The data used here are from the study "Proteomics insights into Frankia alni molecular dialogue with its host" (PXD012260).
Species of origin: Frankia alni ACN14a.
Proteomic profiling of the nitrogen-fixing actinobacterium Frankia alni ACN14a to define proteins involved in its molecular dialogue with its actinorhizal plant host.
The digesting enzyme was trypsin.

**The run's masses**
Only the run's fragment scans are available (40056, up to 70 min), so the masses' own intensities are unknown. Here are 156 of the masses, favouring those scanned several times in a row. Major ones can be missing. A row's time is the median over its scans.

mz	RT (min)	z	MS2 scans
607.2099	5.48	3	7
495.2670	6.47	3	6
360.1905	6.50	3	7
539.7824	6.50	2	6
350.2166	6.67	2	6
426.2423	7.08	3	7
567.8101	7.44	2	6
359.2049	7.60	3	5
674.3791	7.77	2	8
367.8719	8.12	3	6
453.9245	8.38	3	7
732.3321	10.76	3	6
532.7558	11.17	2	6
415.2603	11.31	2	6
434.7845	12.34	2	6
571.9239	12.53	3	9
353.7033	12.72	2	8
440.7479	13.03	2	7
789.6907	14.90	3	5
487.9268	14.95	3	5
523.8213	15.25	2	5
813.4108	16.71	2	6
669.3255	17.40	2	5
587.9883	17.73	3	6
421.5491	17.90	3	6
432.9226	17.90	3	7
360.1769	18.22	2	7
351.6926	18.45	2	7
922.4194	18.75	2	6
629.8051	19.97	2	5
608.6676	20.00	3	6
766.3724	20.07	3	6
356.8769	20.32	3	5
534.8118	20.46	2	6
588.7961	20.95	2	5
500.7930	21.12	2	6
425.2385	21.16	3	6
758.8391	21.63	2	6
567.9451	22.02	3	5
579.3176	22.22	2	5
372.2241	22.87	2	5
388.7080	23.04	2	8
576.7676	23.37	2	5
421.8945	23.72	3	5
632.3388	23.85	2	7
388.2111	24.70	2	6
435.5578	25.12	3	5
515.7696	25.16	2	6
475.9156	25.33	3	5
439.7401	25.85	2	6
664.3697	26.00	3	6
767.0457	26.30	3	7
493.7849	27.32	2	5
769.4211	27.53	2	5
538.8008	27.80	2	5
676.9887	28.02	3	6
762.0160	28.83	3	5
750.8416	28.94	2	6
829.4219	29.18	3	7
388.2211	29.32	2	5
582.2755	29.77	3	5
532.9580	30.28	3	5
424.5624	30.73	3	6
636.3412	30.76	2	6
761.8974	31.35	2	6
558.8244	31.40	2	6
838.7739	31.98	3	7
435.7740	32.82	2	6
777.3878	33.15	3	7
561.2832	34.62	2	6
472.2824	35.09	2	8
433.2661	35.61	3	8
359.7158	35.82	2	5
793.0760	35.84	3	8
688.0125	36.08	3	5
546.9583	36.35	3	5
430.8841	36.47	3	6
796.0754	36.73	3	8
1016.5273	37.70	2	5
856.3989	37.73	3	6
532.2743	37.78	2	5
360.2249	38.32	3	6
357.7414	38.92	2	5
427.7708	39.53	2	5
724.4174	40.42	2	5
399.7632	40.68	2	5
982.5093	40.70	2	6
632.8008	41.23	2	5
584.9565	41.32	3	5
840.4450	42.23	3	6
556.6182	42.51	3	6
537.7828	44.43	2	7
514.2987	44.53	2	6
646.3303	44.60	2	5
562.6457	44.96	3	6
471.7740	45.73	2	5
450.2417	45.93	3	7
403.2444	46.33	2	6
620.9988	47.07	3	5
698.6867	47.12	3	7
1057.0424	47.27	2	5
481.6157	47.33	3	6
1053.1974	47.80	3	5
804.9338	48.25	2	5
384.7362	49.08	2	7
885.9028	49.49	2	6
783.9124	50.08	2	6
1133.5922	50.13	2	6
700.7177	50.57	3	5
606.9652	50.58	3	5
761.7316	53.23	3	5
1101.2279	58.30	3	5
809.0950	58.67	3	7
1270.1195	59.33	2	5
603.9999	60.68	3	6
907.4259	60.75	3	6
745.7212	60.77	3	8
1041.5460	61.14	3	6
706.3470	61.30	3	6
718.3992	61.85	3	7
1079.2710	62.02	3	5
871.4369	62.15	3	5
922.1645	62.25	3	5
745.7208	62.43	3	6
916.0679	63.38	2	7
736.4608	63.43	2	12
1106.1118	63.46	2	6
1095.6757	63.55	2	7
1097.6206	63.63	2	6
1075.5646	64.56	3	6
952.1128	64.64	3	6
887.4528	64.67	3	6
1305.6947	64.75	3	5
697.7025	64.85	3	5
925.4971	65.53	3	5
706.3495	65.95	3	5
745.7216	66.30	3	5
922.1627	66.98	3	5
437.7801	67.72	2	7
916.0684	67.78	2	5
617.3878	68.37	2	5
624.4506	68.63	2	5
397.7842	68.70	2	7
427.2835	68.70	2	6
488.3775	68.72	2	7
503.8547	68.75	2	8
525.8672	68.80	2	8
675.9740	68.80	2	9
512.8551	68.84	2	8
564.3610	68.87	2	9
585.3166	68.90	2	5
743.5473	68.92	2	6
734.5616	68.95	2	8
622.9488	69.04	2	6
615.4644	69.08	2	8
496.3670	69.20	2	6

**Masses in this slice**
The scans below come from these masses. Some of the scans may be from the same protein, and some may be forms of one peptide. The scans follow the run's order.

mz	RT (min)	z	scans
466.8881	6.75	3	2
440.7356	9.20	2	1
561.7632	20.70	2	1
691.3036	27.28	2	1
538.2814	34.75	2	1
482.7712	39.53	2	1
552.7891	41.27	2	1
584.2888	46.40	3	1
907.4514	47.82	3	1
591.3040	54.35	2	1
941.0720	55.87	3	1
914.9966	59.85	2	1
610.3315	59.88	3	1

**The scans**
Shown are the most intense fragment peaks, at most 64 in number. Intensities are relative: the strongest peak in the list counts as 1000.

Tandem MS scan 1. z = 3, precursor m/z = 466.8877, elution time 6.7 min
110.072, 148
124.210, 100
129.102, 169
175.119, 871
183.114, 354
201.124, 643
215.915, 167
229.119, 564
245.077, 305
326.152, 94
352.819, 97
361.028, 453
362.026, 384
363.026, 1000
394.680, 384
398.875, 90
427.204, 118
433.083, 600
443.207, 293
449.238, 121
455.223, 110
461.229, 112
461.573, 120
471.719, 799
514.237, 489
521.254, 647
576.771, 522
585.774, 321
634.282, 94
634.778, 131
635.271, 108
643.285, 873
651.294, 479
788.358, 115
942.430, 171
Identified fragments:
110.072 → imm(H)
175.119 → y_1
201.124 → a_2
229.119 → b_2
245.077 → int DE
326.152 → y_5++
394.680 → y_6++
427.204 → y_3
443.207 → b_8++
471.719 → y_8++
514.237 → y_4
521.254 → y_9++
576.771 → y_10-H2O++
585.774 → y_10++
634.282 → y_11-H2O++
634.778 → y_11-NH3++
643.285 → y_11++
651.294 → y_5
788.358 → y_6
942.430 → y_8
Best hit: LDEVGPHHSHDR (99%)

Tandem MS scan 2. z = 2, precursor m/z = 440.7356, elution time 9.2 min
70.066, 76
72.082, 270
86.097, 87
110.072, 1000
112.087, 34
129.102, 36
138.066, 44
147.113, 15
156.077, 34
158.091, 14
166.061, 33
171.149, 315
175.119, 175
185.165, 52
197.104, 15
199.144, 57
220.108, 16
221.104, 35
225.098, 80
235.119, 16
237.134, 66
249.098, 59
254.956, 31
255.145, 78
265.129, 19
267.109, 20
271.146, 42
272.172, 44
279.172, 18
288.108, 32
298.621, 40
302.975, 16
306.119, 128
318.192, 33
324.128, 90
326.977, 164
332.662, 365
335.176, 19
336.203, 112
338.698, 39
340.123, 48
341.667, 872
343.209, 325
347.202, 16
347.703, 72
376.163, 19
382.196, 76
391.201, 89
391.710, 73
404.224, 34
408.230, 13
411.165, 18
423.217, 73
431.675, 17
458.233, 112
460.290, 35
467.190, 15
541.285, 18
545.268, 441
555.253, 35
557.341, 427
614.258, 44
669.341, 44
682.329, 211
Identified fragments:
70.066 → imm(P)
86.097 → imm(L/I)
110.072 → imm(H)
112.087 → imm(R-NH3)
158.091 → y_1-NH3
175.119 → y_1
279.172 → y_5++
306.119 → b_3-H2O
324.128 → b_3
338.698 → y_6-H2O++
347.202 → y_3
347.703 → y_6++
460.290 → y_4
557.341 → y_5
Best hit: GEHPLTAR (98%)

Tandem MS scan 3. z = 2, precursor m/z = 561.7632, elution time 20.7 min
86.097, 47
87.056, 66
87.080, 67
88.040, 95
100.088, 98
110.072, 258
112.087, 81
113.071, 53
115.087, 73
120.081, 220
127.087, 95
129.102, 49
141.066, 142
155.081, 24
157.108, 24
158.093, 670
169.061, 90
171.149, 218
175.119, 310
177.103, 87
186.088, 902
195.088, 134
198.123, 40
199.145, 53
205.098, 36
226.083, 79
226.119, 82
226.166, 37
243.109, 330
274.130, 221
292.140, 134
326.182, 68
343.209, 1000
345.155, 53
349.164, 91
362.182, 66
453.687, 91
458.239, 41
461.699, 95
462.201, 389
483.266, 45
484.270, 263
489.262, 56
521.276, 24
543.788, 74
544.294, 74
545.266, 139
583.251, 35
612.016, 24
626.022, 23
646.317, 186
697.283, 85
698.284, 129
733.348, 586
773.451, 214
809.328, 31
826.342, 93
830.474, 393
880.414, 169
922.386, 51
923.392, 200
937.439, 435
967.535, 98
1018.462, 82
Identified fragments:
87.056 → a_1
88.040 → imm(D)
112.087 → imm(R-NH3)
120.081 → imm(F)
157.108 → y_1-H2O
158.093 → a_2
169.061 → b_2-NH3
175.119 → y_1
177.103 → int GF-CO
186.088 → b_2
205.098 → int GF
226.083 → b_3-NH3
243.109 → b_3
326.182 → y_3-NH3
343.209 → y_3
458.239 → y_4
545.266 → y_5
646.317 → y_6
733.348 → y_7
880.414 → y_8
937.439 → y_9
Best hit: NAGFSTSDPAR (99%)

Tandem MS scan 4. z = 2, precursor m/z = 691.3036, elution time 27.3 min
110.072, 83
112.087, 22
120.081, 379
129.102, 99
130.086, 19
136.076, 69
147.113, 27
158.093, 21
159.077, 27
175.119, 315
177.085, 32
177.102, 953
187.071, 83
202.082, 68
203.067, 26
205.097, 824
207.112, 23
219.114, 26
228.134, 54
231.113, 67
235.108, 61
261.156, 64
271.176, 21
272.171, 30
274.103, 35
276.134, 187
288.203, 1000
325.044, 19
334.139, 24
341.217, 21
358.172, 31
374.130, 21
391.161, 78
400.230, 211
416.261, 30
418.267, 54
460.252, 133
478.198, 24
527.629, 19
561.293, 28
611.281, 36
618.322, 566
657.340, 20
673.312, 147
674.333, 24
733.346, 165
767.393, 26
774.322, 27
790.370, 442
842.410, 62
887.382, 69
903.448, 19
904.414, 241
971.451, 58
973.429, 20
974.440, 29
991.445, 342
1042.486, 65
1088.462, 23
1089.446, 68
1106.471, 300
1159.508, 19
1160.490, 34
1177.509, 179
Identified fragments:
112.087 → imm(R-NH3)
120.081 → imm(F)
158.093 → y_1-NH3
159.077 → int GT
175.119 → y_1
177.102 → a_2
187.071 → int AD
202.082 → int SN
203.067 → int DS
205.097 → b_2
219.114 → int FA
271.176 → y_2-NH3
274.103 → int ADS
276.134 → b_3
288.203 → y_2
334.139 → int FAD
358.172 → y_7-H2O++
374.130 → int DSNG
391.161 → b_4
460.252 → y_4
478.198 → b_5
618.322 → y_6
733.346 → y_7
790.370 → y_8
887.382 → y_9-NH3
904.414 → y_9
973.429 → y_10-H2O
991.445 → y_10
1088.462 → y_11-H2O
1089.446 → y_11-NH3
1106.471 → y_11
1159.508 → y_12-H2O
1160.490 → y_12-NH3
1177.509 → y_12
Best hit: GFADSNGDGTGDIR (99%)

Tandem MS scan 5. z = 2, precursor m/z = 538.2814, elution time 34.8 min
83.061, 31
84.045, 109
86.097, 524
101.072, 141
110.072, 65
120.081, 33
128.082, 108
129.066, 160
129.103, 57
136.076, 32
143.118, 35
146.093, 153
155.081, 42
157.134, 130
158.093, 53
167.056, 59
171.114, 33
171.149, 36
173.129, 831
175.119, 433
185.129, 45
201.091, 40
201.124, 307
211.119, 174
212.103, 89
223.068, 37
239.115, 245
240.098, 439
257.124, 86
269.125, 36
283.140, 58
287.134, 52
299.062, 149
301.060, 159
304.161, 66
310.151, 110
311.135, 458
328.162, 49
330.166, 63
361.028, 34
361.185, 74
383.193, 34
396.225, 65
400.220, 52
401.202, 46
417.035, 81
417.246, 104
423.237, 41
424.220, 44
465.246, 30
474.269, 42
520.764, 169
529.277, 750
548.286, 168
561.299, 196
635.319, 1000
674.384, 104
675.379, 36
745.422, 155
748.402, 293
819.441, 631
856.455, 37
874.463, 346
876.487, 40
Identified fragments:
84.045 → imm(E-H2O)
86.097 → imm(L/I)
101.072 → a_1
157.134 → int AI-CO
158.093 → y_1-NH3
173.129 → int IS-CO
175.119 → y_1
185.129 → int AI
201.124 → int IS
239.115 → b_2-H2O
240.098 → b_2-NH3
257.124 → b_2
287.134 → y_2-NH3
304.161 → y_2
310.151 → b_3-H2O
311.135 → b_3-NH3
328.162 → b_3
400.220 → y_3-NH3
417.246 → y_3
423.237 → b_4-H2O
424.220 → b_4-NH3
465.246 → y_8-H2O++
529.277 → parent-H2O++
548.286 → y_4
635.319 → y_5
748.402 → y_6
819.441 → y_7
Best hit: QQAISMLER (99%)

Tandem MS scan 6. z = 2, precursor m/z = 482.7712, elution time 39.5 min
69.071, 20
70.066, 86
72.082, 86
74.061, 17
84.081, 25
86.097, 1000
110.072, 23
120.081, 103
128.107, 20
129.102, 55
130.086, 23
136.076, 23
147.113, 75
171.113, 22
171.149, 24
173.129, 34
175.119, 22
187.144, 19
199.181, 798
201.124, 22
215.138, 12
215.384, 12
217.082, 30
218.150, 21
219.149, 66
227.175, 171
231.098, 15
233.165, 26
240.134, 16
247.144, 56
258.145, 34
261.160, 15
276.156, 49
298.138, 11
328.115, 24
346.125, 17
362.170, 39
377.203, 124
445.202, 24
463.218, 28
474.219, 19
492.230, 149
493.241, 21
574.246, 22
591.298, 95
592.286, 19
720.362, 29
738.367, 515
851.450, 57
Identified fragments:
72.082 → imm(V)
74.061 → imm(T)
84.081 → imm(K-NH3)
86.097 → imm(L/I)
120.081 → imm(F)
129.102 → y_1-H2O
130.086 → y_1-NH3
147.113 → y_1
199.181 → a_2
217.082 → int DT
219.149 → int FV-CO
227.175 → b_2
231.098 → int TE
233.165 → int IF-CO
247.144 → int FV
258.145 → y_2-H2O
261.160 → int IF
276.156 → y_2
328.115 → int DTE-H2O
346.125 → int DTE
362.170 → int FVD
377.203 → y_3
463.218 → int FVDT
474.219 → y_4-H2O
492.230 → y_4
591.298 → y_5
720.362 → y_6-H2O
738.367 → y_6
851.450 → y_7
Best hit: IIFVDTEK (99%)

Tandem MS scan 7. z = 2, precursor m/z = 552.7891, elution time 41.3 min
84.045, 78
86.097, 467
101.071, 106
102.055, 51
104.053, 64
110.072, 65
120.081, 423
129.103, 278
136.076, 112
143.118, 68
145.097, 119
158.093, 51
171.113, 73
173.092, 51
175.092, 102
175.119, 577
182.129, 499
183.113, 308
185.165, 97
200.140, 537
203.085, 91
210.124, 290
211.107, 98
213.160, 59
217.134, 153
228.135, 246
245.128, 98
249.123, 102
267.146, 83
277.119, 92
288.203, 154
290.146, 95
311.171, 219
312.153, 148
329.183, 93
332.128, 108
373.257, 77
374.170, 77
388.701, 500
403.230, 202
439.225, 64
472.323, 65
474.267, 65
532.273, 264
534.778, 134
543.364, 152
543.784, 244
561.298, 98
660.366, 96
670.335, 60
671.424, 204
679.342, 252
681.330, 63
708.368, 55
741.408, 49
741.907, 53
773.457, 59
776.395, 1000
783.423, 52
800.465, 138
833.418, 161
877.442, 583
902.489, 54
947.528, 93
Identified fragments:
84.045 → imm(E-H2O)
86.097 → imm(L/I)
101.071 → a_1
102.055 → imm(E)
120.081 → imm(F)
158.093 → y_1-NH3
175.119 → y_1
200.140 → a_2
210.124 → b_2-H2O
211.107 → b_2-NH3
217.134 → int PF-CO
228.135 → b_2
245.128 → int PF
249.123 → int FE-CO
277.119 → int FE
290.146 → y_2
311.171 → b_3-H2O
312.153 → b_3-NH3
329.183 → b_3
374.170 → int PFE
388.701 → y_6++
403.230 → y_3
439.225 → y_7++
532.273 → y_4
543.784 → parent-H2O++
679.342 → y_5
776.395 → y_6
877.442 → y_7
Best hit: QVTPFEIDR (99%)

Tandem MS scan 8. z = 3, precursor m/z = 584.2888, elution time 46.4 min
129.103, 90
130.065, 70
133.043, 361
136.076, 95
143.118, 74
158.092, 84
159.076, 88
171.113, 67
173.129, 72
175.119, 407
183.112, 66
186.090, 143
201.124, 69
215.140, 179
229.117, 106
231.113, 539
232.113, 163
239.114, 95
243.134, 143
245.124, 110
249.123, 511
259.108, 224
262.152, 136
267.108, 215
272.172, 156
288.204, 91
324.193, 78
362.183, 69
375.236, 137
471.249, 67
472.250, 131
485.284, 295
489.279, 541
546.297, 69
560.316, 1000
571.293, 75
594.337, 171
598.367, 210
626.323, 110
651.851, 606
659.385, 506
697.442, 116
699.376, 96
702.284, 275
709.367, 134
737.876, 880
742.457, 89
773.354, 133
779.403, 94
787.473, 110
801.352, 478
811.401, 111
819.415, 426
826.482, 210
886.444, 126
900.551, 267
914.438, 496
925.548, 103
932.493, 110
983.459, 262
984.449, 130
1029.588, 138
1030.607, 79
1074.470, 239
Identified fragments:
133.043 → imm(C(cam))
143.118 → int VA-CO
158.092 → y_1-NH3
171.113 → int VA
173.129 → int LS-CO
175.119 → y_1
183.112 → int LS-H2O
201.124 → int LS
245.124 → y_2-NH3
249.123 → a_2
259.108 → b_2-H2O
262.152 → y_2
375.236 → y_3
472.250 → y_4-NH3
489.279 → y_4
560.316 → y_5
594.337 → y_10++
651.851 → y_11++
659.385 → y_6
702.284 → b_6-H2O
709.367 → y_12++
737.876 → y_13++
801.352 → b_7-H2O
819.415 → y_7
914.438 → b_8-H2O
932.493 → y_8
1074.470 → b_9-H2O
Best hit: EFGDDRVLC(cam)VANLSR (99%)

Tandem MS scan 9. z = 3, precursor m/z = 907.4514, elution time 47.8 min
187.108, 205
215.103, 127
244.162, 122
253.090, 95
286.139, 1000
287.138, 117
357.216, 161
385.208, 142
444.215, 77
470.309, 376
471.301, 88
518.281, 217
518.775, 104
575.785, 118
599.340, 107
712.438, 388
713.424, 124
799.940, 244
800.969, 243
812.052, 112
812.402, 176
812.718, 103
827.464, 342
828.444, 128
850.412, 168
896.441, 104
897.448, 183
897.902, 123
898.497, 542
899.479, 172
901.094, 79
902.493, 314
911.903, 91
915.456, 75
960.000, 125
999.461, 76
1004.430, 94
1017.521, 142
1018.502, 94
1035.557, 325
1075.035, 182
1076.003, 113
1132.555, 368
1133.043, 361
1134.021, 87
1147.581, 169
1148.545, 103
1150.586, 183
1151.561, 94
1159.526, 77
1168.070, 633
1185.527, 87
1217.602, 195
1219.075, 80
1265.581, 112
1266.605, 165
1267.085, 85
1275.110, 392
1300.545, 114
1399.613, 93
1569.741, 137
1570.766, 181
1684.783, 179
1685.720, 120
Identified fragments:
187.108 → int VD-CO
215.103 → int VD
286.139 → b_3
357.216 → a_4
385.208 → b_4
470.309 → y_4
518.281 → y_9++
599.340 → y_5
712.438 → y_6
827.464 → y_7
850.412 → y_23+++
898.497 → y_8
901.094 → parent-H2O+++
902.493 → y_16++
960.000 → y_17++
1004.430 → b_19++
1017.521 → y_18++
1035.557 → y_9
1075.035 → y_19++
1132.555 → y_20++
1150.586 → y_10
1159.526 → y_21-NH3++
1168.070 → y_21++
1217.602 → y_22++
1266.605 → y_23-NH3++
1275.110 → y_23++
1569.741 → b_15
1684.783 → b_16
Best hit: AVDVADDDDARVLVDDHADLEPVVR at M+1 (99%)

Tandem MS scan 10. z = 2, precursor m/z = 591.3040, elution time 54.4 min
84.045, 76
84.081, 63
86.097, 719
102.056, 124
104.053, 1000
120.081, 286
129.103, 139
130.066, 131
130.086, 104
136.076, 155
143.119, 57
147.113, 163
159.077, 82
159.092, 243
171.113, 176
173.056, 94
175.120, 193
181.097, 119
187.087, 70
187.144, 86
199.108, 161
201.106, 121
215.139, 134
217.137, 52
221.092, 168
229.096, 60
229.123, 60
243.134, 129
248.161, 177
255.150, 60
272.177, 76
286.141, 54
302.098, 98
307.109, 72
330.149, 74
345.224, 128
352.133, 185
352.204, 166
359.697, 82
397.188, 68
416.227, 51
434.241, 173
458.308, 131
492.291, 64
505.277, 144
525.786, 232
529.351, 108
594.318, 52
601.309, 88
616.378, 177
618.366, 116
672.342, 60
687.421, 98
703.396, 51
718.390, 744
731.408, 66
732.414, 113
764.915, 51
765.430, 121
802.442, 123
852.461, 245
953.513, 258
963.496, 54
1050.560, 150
Identified fragments:
84.081 → imm(K-NH3)
86.097 → imm(L/I)
104.053 → imm(M)
120.081 → imm(F)
129.103 → y_1-H2O
130.086 → y_1-NH3
147.113 → y_1
159.092 → imm(W)
171.113 → int PT-CO
181.097 → int PT-H2O
199.108 → int PT
201.106 → a_2
248.161 → y_2
286.141 → int PTS
330.149 → b_3
416.227 → y_3-H2O
434.241 → y_3
505.277 → y_4
525.786 → y_9++
618.366 → y_5
765.430 → y_6
852.461 → y_7
953.513 → y_8
1050.560 → y_9
Best hit: MPTSFLAWTK (99%)

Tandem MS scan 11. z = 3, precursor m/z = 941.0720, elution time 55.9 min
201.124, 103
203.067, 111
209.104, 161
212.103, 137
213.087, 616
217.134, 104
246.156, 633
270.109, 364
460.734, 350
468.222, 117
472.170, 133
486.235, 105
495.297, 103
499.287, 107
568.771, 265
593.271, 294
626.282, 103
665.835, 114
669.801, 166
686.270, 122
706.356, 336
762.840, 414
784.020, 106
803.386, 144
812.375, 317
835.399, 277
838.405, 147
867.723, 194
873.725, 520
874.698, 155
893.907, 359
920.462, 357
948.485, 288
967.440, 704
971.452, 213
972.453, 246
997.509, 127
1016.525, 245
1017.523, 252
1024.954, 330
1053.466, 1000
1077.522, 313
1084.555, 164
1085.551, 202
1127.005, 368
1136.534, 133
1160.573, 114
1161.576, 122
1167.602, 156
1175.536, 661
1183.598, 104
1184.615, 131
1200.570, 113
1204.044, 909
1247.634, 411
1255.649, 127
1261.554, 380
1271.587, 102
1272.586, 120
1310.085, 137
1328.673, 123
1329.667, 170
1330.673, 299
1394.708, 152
Identified fragments:
203.067 → b_2
213.087 → int DP
246.156 → y_2
270.109 → int PDG
460.734 → y_7++
472.170 → b_5
568.771 → y_9++
626.282 → y_10++
669.801 → y_11++
762.840 → y_12++
812.375 → y_13++
873.725 → y_22+++
893.907 → y_14++
920.462 → y_7
967.440 → y_15++
1024.954 → y_16++
1053.466 → y_17++
1127.005 → y_18++
1136.534 → y_9
1175.536 → y_19++
1204.044 → y_20++
1261.554 → y_21++
1310.085 → y_22++
Best hit: SDPDGPFGDFYVWSDTDERYPEAR (99%)

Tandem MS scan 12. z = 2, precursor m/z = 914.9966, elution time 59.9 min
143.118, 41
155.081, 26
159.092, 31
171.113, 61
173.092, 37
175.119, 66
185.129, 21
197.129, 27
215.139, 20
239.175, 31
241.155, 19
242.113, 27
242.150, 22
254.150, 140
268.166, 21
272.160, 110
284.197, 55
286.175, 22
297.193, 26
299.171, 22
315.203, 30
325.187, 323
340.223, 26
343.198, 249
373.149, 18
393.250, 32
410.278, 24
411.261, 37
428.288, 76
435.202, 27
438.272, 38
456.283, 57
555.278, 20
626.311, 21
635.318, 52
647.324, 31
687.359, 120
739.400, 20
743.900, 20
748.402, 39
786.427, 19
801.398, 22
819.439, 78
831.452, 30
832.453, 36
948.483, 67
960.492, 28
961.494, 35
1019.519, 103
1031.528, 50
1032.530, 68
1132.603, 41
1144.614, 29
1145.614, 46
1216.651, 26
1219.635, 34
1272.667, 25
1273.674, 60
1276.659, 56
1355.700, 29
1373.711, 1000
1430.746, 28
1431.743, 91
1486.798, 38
Identified fragments:
143.118 → a_2
155.081 → int PG
171.113 → b_2
173.092 → int TA
175.119 → y_1
185.129 → int AL
197.129 → int IT-H2O
215.139 → int IT
242.113 → int PGS
254.150 → b_3-H2O
268.166 → int LPG
272.160 → b_3
286.175 → int ITA
315.203 → a_4
325.187 → b_4-H2O
343.198 → b_4
428.288 → a_5
435.202 → y_3
438.272 → b_5-H2O
456.283 → b_5
555.278 → int PGSLAE
635.318 → y_5
687.359 → y_13++
743.900 → y_14++
748.402 → y_6
819.439 → y_7
948.483 → y_8
1019.519 → y_9
1132.603 → y_10
1219.635 → y_11
1276.659 → y_12
1355.700 → y_13-H2O
1373.711 → y_13
1486.798 → y_14
Best hit: GITALPGSLAEAITVMER (99%)

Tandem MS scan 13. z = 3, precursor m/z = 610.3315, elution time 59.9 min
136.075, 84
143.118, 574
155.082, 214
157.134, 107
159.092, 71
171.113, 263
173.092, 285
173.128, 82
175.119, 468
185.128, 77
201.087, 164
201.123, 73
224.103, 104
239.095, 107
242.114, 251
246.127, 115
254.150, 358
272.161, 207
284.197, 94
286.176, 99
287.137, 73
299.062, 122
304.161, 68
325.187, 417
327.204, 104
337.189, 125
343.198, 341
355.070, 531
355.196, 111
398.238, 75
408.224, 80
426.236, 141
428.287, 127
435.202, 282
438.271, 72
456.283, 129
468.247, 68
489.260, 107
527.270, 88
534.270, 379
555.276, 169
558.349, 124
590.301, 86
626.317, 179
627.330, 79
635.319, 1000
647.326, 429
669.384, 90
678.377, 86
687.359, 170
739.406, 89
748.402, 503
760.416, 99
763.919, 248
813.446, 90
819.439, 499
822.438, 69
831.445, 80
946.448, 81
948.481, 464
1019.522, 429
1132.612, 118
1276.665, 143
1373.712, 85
The same neutral mass as scan 12, in a different charge state and at about the same time. Shared peaks include scan 12's y_6, y_7, y_8, y_9, y_10, y_12, y_13 and y_13++.
Identified fragments:
143.118 → a_2
155.082 → int PG
157.134 → int AL-CO
171.113 → b_2
173.092 → int TA
173.128 → int SL-CO
175.119 → y_1
185.128 → int AL
201.087 → int AE
201.123 → int SL
224.103 → int PGS-H2O
242.114 → int PGS
254.150 → b_3-H2O
272.161 → b_3
286.176 → int ITA
287.137 → y_2-NH3
304.161 → y_2
325.187 → b_4-H2O
343.198 → b_4
355.196 → int LPGS
426.236 → int PGSLA
428.287 → a_5
435.202 → y_3
438.271 → b_5-H2O
456.283 → b_5
534.270 → y_4
555.276 → int PGSLAE
635.319 → y_5
687.359 → y_13++
748.402 → y_6
819.439 → y_7
948.481 → y_8
1019.522 → y_9
1132.612 → y_10
1276.665 → y_12
1373.712 → y_13
Best hit: GITALPGSLAEAITVMER (99%)

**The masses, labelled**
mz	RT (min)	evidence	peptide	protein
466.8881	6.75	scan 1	LDEVGPHHSHDR	Metal-binding protein (Q0RDM8)
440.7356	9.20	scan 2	GEHPLTAR	glnA1
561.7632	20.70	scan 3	NAGFSTSDPAR	treS
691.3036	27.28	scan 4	GFADSNGDGTGDIR	treS
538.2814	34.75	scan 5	QQAISMLER	glnA1
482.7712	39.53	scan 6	IIFVDTEK	treS
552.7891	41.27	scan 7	QVTPFEIDR	glnA1
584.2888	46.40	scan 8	EFGDDRVLC(cam)VANLSR	treS
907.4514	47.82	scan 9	AVDVADDDDARVLVDDHADLEPVVR at M+1	Metal-binding protein (Q0RDM8)
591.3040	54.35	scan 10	MPTSFLAWTK	treS
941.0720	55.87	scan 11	SDPDGPFGDFYVWSDTDERYPEAR	treS
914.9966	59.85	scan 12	GITALPGSLAEAITVMER	glnA1
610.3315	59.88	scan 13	GITALPGSLAEAITVMER	glnA1

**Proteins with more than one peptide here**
- Scans 1 and 9: 2 peptides of Metal-binding protein (FRAAL5807, Q0RDM8). These scans cover residues 61-85 and 113-124 of its 158 residues.
- Scans 2, 5, 7, 12 and 13: 4 peptides of Glutamine synthetase 2 (Glutamate--ammonia ligase 2) (glnA1, Q0RFE0). These scans cover residues 108-115, 194-202, 417-434 and 464-472 of its 477 residues.
- Scans 3, 4, 6, 8, 10 and 11: 6 peptides of maltose alpha-D-glucosyltransferase (treS, Q0RDE4). These scans cover residues 71-84, 169-200, 454-464, 488-497 and 530-544 of its 600 residues.